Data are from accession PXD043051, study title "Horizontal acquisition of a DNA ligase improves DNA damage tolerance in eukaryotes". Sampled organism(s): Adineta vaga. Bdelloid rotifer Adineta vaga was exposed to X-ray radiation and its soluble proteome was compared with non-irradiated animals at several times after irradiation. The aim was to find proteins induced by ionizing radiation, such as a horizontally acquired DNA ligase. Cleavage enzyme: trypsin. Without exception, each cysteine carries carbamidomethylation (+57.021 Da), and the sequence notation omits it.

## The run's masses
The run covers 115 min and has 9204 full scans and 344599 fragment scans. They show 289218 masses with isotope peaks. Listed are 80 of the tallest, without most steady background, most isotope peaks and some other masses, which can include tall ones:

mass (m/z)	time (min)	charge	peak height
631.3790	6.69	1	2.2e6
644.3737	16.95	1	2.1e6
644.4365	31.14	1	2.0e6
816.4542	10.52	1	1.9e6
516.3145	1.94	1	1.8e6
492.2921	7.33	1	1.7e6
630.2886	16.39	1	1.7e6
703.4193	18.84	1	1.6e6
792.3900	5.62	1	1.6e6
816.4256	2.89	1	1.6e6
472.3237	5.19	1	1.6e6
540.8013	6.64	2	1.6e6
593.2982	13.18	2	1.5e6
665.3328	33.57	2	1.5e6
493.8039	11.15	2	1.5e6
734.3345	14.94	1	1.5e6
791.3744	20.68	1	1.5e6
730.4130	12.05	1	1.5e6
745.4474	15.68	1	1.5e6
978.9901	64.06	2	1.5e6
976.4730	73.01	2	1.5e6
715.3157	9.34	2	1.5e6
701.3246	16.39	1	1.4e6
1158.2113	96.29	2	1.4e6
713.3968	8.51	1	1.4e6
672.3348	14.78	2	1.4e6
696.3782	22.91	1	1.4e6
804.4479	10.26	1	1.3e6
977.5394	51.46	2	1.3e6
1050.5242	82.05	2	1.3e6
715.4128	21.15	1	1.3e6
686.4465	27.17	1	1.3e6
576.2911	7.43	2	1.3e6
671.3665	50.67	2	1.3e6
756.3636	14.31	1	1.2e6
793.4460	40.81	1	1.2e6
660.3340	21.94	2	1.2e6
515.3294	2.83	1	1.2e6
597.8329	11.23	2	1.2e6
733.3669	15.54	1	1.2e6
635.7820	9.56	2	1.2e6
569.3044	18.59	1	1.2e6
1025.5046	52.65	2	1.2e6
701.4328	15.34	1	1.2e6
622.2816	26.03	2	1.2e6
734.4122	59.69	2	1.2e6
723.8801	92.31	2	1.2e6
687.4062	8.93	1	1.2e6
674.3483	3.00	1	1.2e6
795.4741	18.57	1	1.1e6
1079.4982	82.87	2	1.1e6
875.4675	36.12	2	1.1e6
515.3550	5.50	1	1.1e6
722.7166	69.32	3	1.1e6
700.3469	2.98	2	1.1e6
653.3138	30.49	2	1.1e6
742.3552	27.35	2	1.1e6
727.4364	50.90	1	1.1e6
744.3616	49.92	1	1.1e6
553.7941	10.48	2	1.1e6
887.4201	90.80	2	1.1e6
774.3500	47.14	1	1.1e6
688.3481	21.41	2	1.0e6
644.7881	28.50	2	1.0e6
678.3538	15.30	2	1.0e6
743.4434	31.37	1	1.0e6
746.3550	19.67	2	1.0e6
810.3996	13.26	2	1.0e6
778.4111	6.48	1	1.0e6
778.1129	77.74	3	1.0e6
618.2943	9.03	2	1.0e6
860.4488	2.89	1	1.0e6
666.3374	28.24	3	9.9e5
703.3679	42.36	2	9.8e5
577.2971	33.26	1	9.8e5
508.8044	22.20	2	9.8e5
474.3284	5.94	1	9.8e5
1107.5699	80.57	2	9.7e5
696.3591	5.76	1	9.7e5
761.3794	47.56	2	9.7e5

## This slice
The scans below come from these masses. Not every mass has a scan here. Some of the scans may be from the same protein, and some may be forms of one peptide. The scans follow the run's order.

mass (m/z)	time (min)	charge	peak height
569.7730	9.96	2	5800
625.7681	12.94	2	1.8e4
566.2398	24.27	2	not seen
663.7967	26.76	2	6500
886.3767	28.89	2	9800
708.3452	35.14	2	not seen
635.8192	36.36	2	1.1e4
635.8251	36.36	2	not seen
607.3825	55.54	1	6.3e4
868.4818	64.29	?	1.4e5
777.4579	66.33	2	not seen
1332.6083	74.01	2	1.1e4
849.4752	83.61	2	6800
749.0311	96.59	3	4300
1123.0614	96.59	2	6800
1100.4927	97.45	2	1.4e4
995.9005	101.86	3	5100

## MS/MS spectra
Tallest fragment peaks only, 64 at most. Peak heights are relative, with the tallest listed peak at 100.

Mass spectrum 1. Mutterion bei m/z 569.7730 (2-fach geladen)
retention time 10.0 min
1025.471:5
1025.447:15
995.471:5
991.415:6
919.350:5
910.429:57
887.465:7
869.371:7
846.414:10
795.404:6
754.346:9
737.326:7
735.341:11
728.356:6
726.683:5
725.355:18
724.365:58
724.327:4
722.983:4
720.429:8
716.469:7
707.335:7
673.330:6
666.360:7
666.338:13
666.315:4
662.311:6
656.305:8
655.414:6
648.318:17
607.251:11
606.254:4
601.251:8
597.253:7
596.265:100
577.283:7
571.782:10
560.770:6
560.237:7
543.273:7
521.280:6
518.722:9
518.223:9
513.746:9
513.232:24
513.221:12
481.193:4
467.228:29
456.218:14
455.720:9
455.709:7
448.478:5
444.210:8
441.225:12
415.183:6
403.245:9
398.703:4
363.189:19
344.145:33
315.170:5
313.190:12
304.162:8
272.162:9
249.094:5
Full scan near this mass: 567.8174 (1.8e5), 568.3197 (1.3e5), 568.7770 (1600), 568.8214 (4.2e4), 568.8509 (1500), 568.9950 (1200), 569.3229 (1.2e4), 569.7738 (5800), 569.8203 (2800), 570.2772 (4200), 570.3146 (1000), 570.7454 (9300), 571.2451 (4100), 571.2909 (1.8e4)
Peak annotations: y2 at 304.162; int(DAK) at 315.170; b3 at 344.145; b4 at 415.183; int(DAKE) at 444.210; y7 2+ at 455.720; y3 at 467.228; y8 2+ at 513.232; b5 at 543.273; prec-H2O 2+ at 560.770; y4 at 596.265; y5-NH3 at 707.335; y5 at 724.365; y6 at 795.404; y7 at 910.429; y8 at 1025.447
Putative IDs:
- LDDAKEYER, high

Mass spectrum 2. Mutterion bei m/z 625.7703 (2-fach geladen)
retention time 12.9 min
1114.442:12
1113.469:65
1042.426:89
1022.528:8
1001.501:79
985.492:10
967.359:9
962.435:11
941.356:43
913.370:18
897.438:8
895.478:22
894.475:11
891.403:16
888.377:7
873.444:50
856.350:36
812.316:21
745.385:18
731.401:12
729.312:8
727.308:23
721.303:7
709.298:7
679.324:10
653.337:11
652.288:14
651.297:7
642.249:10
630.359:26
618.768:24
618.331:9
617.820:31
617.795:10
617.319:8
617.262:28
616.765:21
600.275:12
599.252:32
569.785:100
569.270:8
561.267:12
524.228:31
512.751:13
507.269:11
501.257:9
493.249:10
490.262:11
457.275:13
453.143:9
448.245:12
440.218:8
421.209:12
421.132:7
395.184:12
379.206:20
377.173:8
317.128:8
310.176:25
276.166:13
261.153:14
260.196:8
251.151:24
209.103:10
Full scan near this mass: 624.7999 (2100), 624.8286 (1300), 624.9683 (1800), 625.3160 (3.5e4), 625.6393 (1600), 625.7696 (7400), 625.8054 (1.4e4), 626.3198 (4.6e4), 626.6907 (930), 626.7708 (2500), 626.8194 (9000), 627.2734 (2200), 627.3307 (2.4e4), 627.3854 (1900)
Peak annotations: b2 at 209.103; y2 at 310.176; b3-H2O at 377.173; b3 at 395.184; y3-H2O at 421.209; int(CEY) at 453.143; b4 at 524.228; y4 at 599.252; prec-H2O 2+ at 616.765; prec-NH3 2+ at 617.262; b5 at 652.288; y5-H2O at 709.298; y5 at 727.308; b6 at 812.316; y6 at 856.350; b7 at 941.356; y7 at 1042.426; y8 at 1113.469
Putative IDs:
- HAWEQCEYK, high

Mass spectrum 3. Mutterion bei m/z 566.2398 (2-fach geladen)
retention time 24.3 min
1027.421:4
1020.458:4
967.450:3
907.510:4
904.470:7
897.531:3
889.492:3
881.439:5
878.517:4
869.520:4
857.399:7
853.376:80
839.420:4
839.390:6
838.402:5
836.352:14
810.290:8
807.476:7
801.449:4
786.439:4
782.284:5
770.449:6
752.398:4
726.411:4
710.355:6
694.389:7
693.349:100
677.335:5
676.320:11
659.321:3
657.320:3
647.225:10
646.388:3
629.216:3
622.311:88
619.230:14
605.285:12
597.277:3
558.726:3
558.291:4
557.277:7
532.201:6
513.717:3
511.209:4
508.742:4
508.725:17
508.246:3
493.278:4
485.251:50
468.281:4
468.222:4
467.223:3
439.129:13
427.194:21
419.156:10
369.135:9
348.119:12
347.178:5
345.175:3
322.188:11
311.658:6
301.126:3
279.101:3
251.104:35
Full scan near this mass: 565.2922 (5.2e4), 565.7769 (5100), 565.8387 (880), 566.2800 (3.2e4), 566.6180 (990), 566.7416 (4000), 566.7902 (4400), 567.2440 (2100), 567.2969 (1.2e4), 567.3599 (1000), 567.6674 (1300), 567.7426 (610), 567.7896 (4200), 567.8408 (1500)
Peak annotations: a2 at 251.104; b2 at 279.101; y4 2+ at 311.658; y2 at 322.188; y5 2+ at 347.178; int(CAH) at 369.135; y6 2+ at 427.194; b3 at 439.129; y3-NH3 at 468.222; y3 at 485.251; y7 2+ at 508.725; int(YCAH) at 532.201; y4-NH3 at 605.285; a5 at 619.230; y4 at 622.311; b5-H2O at 629.216; b5 at 647.225; y5-NH3 at 676.320; y5 at 693.349; b6 at 810.290; y6-NH3 at 836.352; y6 at 853.376
Putative IDs:
- DYCAHYFR, high

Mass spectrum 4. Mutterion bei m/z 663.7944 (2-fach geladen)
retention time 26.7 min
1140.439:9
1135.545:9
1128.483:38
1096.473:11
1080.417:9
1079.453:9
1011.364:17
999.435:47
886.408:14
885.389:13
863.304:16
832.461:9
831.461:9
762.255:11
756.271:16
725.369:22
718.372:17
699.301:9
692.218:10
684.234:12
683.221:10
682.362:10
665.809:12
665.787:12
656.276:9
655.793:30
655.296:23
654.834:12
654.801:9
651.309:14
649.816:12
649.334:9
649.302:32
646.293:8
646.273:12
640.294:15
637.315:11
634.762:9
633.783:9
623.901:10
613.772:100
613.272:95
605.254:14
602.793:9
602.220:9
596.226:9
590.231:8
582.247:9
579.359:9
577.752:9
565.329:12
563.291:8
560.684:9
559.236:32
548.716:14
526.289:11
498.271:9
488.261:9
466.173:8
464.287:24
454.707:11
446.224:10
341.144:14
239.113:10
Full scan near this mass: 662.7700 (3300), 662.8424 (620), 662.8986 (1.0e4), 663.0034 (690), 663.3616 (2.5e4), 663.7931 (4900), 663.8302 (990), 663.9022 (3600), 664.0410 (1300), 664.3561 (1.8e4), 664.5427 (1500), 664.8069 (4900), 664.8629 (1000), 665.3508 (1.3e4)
Peak annotations: int(PEN) at 341.144; y4 at 464.287; y5 at 565.329; b5 at 602.220; y10 2+ at 613.272; y10 2+ 13C at 613.772; prec-H2O 2+ at 654.801; y6 at 725.369; b6 at 762.255; b7 at 863.304; y7 at 885.389; y8 at 999.435; y9 at 1128.483
Putative IDs:
- TPENCCTFIGK, high

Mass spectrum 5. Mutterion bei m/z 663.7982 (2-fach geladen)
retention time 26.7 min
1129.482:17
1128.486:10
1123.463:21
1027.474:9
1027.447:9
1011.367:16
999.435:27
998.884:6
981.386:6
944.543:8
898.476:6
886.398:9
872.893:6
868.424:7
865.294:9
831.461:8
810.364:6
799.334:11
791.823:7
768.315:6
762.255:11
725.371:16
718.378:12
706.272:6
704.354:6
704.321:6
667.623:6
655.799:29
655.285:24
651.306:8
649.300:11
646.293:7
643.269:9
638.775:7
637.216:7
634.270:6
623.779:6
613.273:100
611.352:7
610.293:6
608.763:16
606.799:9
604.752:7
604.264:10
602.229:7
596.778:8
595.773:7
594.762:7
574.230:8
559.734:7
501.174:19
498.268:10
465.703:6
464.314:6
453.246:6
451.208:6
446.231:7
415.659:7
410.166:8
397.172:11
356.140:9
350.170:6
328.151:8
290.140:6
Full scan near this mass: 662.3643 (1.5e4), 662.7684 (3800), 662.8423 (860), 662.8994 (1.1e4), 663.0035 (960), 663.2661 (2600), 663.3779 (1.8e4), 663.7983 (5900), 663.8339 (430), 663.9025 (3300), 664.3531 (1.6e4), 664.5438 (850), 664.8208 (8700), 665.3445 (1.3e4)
Same precursor as scan 4 and at about the same time. Shared peaks include that scan's b5, b6, y6, y8, y9 and y10 2+.
Peak annotations: b3 at 328.151; int(PENC) at 501.174; a5 at 574.230; b5 at 602.229; y10-H2O 2+ at 604.264; y10-NH3 2+ at 604.752; y10 2+ at 613.273; prec-NH3 2+ at 655.285; y6 at 725.371; b6 at 762.255; y8 at 999.435; b9 at 1123.463; y9 at 1128.486
Putative IDs:
- TPENCCTFIGK, high

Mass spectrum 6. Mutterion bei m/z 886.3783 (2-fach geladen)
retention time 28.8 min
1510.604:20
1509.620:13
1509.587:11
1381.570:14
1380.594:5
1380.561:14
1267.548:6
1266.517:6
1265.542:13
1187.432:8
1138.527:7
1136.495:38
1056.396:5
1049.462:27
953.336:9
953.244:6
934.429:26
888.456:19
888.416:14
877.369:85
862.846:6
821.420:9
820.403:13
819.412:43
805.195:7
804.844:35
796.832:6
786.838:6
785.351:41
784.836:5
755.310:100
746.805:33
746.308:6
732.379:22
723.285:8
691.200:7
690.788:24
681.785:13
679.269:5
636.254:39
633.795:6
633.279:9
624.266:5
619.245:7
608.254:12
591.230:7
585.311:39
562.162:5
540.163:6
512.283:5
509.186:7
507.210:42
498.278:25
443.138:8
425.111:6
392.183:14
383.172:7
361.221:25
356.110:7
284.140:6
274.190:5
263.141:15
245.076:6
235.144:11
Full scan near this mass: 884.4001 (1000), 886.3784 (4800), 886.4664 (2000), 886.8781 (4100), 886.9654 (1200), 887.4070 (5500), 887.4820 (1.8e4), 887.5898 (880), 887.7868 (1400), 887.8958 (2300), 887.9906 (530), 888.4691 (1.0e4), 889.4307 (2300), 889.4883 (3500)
Peak annotations: a2 at 235.144; int(ED) at 245.076; b2 at 263.141; y2 at 274.190; y3 at 361.221; b3 at 392.183; y4 at 498.278; b4 at 507.210; y5 at 585.311; a5 at 608.254; y11-H2O 2+ at 624.266; y11 2+ at 633.279; b5 at 636.254; y12-H2O 2+ at 681.785; y12 2+ at 690.788; b6 at 723.285; y6 at 732.379; y13-H2O 2+ at 746.308; y13-NH3 2+ at 746.805; y13 2+ at 755.310; y14 2+ at 804.844; y7 at 819.412; prec-H2O 2+ at 877.369; y8 at 934.429; b8 at 953.336; y9 at 1049.462; y10 at 1136.495; b10 at 1187.432; y11 at 1265.542; y12 at 1380.561; y12 13C at 1381.570; y13 at 1509.620
Putative IDs:
- YVEDESDDSFSHSVR, high

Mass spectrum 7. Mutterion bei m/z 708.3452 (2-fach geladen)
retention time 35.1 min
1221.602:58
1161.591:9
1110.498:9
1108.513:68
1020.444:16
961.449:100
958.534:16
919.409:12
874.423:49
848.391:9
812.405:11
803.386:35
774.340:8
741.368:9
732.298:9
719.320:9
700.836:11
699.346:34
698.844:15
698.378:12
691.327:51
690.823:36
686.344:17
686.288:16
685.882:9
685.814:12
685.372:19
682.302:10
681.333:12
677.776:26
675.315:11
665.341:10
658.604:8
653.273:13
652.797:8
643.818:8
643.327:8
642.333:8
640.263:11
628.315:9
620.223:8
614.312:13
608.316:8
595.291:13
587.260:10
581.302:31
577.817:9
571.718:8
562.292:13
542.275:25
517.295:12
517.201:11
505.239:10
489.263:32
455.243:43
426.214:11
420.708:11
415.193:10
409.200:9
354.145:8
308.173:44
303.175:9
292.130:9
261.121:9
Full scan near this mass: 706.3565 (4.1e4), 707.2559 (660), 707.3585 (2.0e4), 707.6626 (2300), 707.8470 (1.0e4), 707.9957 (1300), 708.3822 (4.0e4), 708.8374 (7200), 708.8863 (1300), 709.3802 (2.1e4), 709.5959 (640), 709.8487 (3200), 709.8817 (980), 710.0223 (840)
Peak annotations: b3 at 308.173; b4 at 455.243; y3 at 489.263; b5 at 542.275; y4-NH3 at 587.260; b6-H2O at 595.291; y5 at 675.315; prec-H2O 2+ at 699.346; b7 at 741.368; y6 at 803.386; b8 at 812.405; y7 at 874.423; y8 at 961.449; y9 at 1108.513; y10 at 1221.602
Putative IDs:
- GHLFSAQADQWR, high

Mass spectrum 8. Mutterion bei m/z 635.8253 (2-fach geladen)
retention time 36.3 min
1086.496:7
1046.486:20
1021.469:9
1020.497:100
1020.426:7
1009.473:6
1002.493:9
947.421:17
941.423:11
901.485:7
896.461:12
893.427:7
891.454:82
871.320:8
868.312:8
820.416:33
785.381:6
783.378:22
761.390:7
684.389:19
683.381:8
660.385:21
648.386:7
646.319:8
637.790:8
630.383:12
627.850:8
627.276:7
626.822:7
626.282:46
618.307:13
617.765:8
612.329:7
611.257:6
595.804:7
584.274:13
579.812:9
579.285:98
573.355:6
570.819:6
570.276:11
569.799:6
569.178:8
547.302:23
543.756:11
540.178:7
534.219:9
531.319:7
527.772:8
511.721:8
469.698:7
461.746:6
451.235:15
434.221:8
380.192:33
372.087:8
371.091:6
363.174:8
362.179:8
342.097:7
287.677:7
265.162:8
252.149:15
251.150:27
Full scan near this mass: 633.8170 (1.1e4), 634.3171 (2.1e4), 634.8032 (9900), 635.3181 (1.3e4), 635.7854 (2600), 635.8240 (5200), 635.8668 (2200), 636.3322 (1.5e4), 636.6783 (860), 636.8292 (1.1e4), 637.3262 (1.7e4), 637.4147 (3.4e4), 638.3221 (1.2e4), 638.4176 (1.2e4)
Peak annotations: b2 at 251.150; b3-H2O at 362.179; b3 at 380.192; y4 at 434.221; b4 at 451.235; y5 at 547.302; y10-H2O 2+ at 570.276; y10 2+ at 579.285; b5 at 611.257; prec-H2O 2+ at 626.822; y6 at 660.385; y7 at 820.416; y8 at 891.454; y9-H2O at 1002.493; y9 at 1020.497
Putative IDs:
- LHEACLLAMGR, high

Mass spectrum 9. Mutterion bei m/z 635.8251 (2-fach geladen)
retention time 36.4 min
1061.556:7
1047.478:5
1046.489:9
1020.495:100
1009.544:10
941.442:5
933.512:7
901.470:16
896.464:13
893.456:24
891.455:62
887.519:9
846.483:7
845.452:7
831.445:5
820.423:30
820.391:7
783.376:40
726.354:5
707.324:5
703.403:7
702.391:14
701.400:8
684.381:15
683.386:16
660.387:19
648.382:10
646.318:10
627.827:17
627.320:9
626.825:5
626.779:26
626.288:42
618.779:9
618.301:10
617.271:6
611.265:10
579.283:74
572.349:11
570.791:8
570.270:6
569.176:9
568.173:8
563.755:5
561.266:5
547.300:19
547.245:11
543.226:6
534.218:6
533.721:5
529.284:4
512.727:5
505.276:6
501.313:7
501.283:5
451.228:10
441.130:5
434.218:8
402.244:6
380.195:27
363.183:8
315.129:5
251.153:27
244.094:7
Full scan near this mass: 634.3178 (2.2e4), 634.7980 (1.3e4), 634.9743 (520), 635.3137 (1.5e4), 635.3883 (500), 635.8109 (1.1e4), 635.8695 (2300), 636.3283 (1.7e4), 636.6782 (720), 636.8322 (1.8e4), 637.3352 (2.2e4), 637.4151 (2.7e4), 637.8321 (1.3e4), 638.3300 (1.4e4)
The same precursor as scan 8 and at about the same time. The peaks in common include scan 8's b5, y4, y5, y6, y7, y8, y9 and y10 2+.
Peak annotations: b2 at 251.153; y3 at 363.183; b3 at 380.195; y4 at 434.218; b4 at 451.228; y5 at 547.300; y10-H2O 2+ at 570.270; y10 2+ at 579.283; b5 at 611.265; prec-H2O 2+ at 626.825; prec-NH3 2+ at 627.320; y6 at 660.387; y7 at 820.423; y8 at 891.455; y9 at 1020.495
Putative IDs:
- LHEACLLAMGR, high

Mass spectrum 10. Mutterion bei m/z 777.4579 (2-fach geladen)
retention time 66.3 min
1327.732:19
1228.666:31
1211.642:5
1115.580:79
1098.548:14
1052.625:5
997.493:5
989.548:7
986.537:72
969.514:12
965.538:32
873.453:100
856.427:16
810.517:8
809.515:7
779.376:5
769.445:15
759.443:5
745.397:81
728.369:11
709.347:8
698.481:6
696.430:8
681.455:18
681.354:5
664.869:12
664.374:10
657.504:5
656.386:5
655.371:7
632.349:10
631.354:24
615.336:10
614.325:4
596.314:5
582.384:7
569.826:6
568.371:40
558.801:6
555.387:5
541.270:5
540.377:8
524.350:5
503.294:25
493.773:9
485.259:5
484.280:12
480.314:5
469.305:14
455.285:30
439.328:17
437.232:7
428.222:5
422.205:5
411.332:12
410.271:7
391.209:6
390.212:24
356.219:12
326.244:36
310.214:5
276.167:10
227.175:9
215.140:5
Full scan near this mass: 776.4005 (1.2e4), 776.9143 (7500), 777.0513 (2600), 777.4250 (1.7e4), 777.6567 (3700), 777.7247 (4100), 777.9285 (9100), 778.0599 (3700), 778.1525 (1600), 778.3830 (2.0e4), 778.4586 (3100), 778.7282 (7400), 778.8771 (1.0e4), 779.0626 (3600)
Peak annotations: b2 at 227.175; y2 at 276.167; b3 at 326.244; int(LEL) at 356.219; y3 at 390.212; a4 at 411.332; y7-H2O 2+ at 428.222; y7 2+ at 437.232; b4 at 439.328; int(LVLE) at 455.285; int(LELQ) at 484.280; y8-NH3 2+ at 485.259; y8 2+ at 493.773; y4 at 503.294; a5 at 540.377; b5 at 568.371; y5-NH3 at 614.325; y5 at 631.354; y11-H2O 2+ at 655.371; y11 2+ at 664.374; y11 2+ 13C at 664.869; b6 at 681.455; y6-NH3 at 728.369; y6 at 745.397; b7 at 809.515; y7-NH3 at 856.427; y7 at 873.453; y8-NH3 at 969.514; y8 at 986.537; y9-NH3 at 1098.548; y9 at 1115.580; y10-NH3 at 1211.642; y10 at 1228.666; y11 at 1327.732
Putative IDs:
- ILVLELQNQINTR, high

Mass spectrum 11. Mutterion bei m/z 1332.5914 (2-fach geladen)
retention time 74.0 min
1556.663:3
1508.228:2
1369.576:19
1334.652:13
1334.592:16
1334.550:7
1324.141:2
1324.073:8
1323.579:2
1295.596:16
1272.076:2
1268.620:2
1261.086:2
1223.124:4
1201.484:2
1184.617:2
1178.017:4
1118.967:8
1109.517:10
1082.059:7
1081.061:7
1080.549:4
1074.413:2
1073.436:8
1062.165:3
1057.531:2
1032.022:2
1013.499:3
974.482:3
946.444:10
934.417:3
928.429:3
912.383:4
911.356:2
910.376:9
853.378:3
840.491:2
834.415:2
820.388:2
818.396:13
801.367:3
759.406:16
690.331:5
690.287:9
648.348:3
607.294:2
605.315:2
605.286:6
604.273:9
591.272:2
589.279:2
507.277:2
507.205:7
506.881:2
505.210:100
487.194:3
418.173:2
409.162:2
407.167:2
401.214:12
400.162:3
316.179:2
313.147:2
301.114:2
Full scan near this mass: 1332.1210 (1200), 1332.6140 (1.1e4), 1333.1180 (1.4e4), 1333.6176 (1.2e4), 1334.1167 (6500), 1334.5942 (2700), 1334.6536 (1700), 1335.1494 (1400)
Peak annotations: y3 at 401.214; b5 at 589.279; y5 at 690.287; b6 at 690.331; b7-NH3 at 801.367; b7 at 818.396; y7 at 910.376; b8-H2O at 928.429; b8 at 946.444; y8 at 1073.436; b9 at 1109.517; y9 at 1201.484; b10 at 1295.596; prec-H2O 2+ at 1323.579; prec-NH3 2+ at 1324.073; y11 at 1369.576
Putative IDs:
- AIMLCTQQYWPAQYGYCEPER, high

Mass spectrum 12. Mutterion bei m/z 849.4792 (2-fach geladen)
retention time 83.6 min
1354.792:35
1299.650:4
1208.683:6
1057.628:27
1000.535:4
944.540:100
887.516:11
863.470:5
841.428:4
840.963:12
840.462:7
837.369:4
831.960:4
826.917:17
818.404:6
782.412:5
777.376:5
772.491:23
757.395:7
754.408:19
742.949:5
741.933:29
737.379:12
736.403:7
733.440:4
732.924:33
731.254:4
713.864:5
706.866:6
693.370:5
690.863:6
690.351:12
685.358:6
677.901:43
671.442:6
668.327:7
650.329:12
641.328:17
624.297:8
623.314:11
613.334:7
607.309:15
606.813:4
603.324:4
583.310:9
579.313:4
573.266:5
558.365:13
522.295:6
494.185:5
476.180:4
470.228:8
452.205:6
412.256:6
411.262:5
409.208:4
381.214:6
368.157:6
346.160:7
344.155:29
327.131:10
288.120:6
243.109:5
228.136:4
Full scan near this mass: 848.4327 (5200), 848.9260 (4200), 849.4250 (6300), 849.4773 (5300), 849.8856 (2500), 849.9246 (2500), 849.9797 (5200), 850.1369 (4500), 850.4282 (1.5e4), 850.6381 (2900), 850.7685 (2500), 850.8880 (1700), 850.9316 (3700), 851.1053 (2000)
Peak annotations: int(NQ) at 243.109; b3-NH3 at 327.131; b3 at 344.155; int(PSLL) at 411.262; int(LGQI) at 412.256; y5 at 558.365; int(PSLLGD) at 583.310; a6 at 613.334; b6-H2O at 623.314; b6-NH3 at 624.297; b6 at 641.328; y6 at 671.442; y13 2+ at 677.901; y14-H2O 2+ at 732.924; b7-H2O at 736.403; b7-NH3 at 737.379; y14 2+ at 741.933; b7 at 754.408; y7 at 772.491; prec-H2O 2+ at 840.462; prec-NH3 2+ at 840.963; y8 at 887.516; y9 at 944.540; y10 at 1057.628; y13 at 1354.792
Putative IDs:
- TNQPSLLGDTLGQILK, high

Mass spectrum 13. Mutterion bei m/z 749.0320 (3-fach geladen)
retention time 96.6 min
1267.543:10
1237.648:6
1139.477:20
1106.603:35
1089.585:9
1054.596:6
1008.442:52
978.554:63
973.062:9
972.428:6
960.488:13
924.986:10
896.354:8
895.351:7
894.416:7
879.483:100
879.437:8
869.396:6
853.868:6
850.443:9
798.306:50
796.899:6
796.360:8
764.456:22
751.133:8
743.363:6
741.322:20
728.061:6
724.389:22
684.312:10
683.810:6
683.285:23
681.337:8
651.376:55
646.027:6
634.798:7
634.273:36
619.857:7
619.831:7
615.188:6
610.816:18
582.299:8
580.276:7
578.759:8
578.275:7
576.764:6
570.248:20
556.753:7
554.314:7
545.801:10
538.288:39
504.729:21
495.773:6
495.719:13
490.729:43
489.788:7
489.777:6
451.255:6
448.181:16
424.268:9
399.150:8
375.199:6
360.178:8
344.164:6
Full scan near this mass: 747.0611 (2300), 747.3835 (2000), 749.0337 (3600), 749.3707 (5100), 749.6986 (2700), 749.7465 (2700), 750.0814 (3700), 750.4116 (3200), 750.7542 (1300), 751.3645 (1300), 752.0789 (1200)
Peak annotations: b4 at 399.150; b8 2+ at 448.181; y8 2+ at 489.777; b9-H2O 2+ at 495.719; b9 2+ at 504.729; y4 at 538.288; b10 2+ at 570.248; y10-NH3 2+ at 610.816; b11 2+ at 634.273; y5 at 651.376; b6 at 683.285; b12 2+ at 683.810; b12 2+ 13C at 684.312; y12 2+ at 724.389; b13 2+ at 741.322; prec-NH3 3+ at 743.363; y6 at 764.456; b7 at 798.306; y14 2+ at 850.443; y7 at 879.483; b8 at 895.351; b8 13C at 896.354; y8 at 978.554; b9 at 1008.442; y9-NH3 at 1089.585; y9 at 1106.603; b10 at 1139.477; y10 at 1237.648; b11 at 1267.543
Putative IDs:
- DPDAFHDPLMQVDLLDYLK, high

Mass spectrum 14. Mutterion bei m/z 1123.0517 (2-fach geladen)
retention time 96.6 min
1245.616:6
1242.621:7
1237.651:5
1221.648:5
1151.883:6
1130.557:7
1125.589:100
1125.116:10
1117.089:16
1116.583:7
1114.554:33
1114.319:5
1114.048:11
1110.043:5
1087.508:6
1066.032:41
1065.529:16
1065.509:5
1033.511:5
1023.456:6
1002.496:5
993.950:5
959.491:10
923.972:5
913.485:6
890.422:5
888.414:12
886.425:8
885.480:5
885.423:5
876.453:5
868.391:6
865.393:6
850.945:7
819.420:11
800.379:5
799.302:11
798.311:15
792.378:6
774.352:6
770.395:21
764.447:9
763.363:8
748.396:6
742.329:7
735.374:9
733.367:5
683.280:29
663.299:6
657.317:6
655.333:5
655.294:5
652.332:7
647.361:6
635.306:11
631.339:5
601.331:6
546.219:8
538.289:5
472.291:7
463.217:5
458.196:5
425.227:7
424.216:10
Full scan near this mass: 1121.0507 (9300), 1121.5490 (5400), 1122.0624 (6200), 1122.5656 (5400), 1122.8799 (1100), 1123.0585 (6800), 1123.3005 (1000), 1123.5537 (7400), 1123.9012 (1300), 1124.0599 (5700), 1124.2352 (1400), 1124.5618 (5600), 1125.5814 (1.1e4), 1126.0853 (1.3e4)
Same neutral mass as scan 13, in a different charge state and at about the same time. Recurring here: scan 13's b6, b7, y4, y6 and y10.
Peak annotations: y4 at 538.289; b5 at 546.219; b6 at 683.280; y6 at 764.447; b7 at 798.311; y15 2+ at 923.972; y16 2+ at 959.491; y18 2+ at 1065.529; prec-H2O 2+ at 1114.048; y10 at 1237.651
Putative IDs:
- DPDAFHDPLMQVDLLDYLK, high

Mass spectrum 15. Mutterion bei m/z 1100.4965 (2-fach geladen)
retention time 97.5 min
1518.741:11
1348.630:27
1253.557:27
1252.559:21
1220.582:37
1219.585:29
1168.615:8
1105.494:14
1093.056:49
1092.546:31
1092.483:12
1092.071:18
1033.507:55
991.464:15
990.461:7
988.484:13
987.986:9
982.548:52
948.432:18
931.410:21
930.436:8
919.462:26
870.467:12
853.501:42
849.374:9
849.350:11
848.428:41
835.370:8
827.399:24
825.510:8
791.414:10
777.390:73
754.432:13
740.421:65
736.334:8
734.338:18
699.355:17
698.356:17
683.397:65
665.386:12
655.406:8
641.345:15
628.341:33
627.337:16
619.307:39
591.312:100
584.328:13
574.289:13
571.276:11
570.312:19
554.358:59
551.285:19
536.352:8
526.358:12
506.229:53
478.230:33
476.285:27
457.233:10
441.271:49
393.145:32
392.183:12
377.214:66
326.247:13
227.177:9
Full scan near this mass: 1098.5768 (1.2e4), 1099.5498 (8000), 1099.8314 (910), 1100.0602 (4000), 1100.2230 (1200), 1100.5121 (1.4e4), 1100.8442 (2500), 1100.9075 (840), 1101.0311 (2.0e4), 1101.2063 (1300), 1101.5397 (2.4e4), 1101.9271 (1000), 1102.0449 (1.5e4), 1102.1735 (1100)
Peak annotations: b3 at 393.145; a4 at 478.230; b4 at 506.229; y4 at 551.285; b5 at 619.307; y5 at 698.356; b6 at 734.338; y6 at 827.399; b7 at 849.374; b8-H2O at 930.436; b8-NH3 at 931.410; b8 at 948.432; y7 at 990.461; y8 at 1105.494; y9 at 1252.559; y9 13C at 1253.557
Putative IDs:
- YDNLLDDVFDYEFFQEK, high

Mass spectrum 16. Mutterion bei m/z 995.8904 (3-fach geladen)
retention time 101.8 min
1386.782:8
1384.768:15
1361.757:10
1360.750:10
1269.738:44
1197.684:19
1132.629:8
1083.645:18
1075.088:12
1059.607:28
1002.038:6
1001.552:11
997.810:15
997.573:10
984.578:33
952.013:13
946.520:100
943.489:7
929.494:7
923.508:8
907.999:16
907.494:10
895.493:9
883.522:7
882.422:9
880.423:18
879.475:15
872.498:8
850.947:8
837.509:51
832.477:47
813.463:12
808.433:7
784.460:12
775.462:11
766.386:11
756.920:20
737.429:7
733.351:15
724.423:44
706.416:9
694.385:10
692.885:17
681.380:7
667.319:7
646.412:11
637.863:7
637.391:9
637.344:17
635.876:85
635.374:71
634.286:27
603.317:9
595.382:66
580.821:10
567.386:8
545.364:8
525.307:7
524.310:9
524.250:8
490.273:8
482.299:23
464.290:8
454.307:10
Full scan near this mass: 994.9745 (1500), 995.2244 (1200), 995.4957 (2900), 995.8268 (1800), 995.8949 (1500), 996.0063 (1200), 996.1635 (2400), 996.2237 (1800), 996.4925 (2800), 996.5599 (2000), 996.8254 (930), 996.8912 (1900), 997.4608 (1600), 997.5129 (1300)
Peak annotations: b5-H2O at 464.290; b5 at 482.299; int(FVNY) at 524.250; int(PLAIE) at 524.310; y5 at 545.364; a6 at 567.386; b6 at 595.382; y12 2+ at 635.374; y12 2+ 13C at 635.876; int(PLAIEL) at 637.391; y6 at 646.412; y13 2+ at 692.885; b7-H2O at 706.416; b7 at 724.423; y14 2+ at 756.920; y7 at 775.462; y15 2+ at 813.463; y8 at 832.477; b8 at 837.509; y9-NH3 at 929.494; y17-NH3 2+ at 943.489; y9 at 946.520; y17 2+ at 952.013; b9 at 984.578; y18 2+ at 1001.552; y10 at 1059.607; y19 2+ at 1075.088; b10 at 1083.645; b11 at 1197.684; y12 at 1269.738; b12 at 1360.750; b12 13C at 1361.757; y13 at 1384.768
Putative IDs:
- LSPLAIELFVNYIQDPLINGETTAIIK, high

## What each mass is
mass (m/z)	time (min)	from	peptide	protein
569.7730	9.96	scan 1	LDDAKEYER	NADH dehydrogenase [ubiquinone] 1 beta subcomplex subunit 7 (A0A813RUM7)
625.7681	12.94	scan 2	HAWEQCEYK	NADH dehydrogenase [ubiquinone] 1 beta subcomplex subunit 7 (A0A813RUM7)
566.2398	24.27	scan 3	DYCAHYFR	NADH dehydrogenase [ubiquinone] 1 beta subcomplex subunit 7 (A0A813RUM7)
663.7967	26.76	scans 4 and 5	TPENCCTFIGK	Importin N-terminal domain-containing protein (A0A813T9K8)
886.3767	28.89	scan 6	YVEDESDDSFSHSVR	Importin N-terminal domain-containing protein (A0A813T9K8)
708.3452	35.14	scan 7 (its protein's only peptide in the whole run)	GHLFSAQADQWR	Cytochrome P450 (A0A815ILW3) (rests on one peptide)
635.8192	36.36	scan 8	LHEACLLAMGR	Importin N-terminal domain-containing protein (A0A813T9K8)
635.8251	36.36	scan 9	LHEACLLAMGR	Importin N-terminal domain-containing protein (A0A813T9K8)
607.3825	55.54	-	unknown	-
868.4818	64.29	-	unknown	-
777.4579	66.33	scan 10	ILVLELQNQINTR	Importin N-terminal domain-containing protein (A0A813T9K8)
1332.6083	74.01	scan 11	AIMLCTQQYWPAQYGYCEPER	NADH dehydrogenase [ubiquinone] 1 beta subcomplex subunit 7 (A0A813RUM7)
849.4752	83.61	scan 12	TNQPSLLGDTLGQILK	Importin N-terminal domain-containing protein (A0A813T9K8)
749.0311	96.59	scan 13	DPDAFHDPLMQVDLLDYLK	Importin N-terminal domain-containing protein (A0A813T9K8)
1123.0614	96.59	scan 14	DPDAFHDPLMQVDLLDYLK	Importin N-terminal domain-containing protein (A0A813T9K8)
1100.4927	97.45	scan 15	YDNLLDDVFDYEFFQEK	Importin N-terminal domain-containing protein (A0A813T9K8)
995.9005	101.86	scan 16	LSPLAIELFVNYIQDPLINGETTAIIK	Importin N-terminal domain-containing protein (A0A813T9K8)

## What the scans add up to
- Scans 1, 2, 3 and 11: 4 peptides of NADH dehydrogenase [ubiquinone] 1 beta subcomplex subunit 7 (EDS130_LOCUS4159, A0A813RUM7, Adineta ricciae). These scans cover residues 60-97 and 100-108 of its 138 residues.
- Scans 4, 5, 6, 8, 9, 10, 12, 13, 14, 15 and 16: 8 peptides of Importin N-terminal domain-containing protein (EDS130_LOCUS15684, A0A813T9K8, Adineta ricciae). These scans cover residues 371-385, 432-442, 590-616, 746-756, 768-783, 920-932 and 990-1025 of its 1059 residues.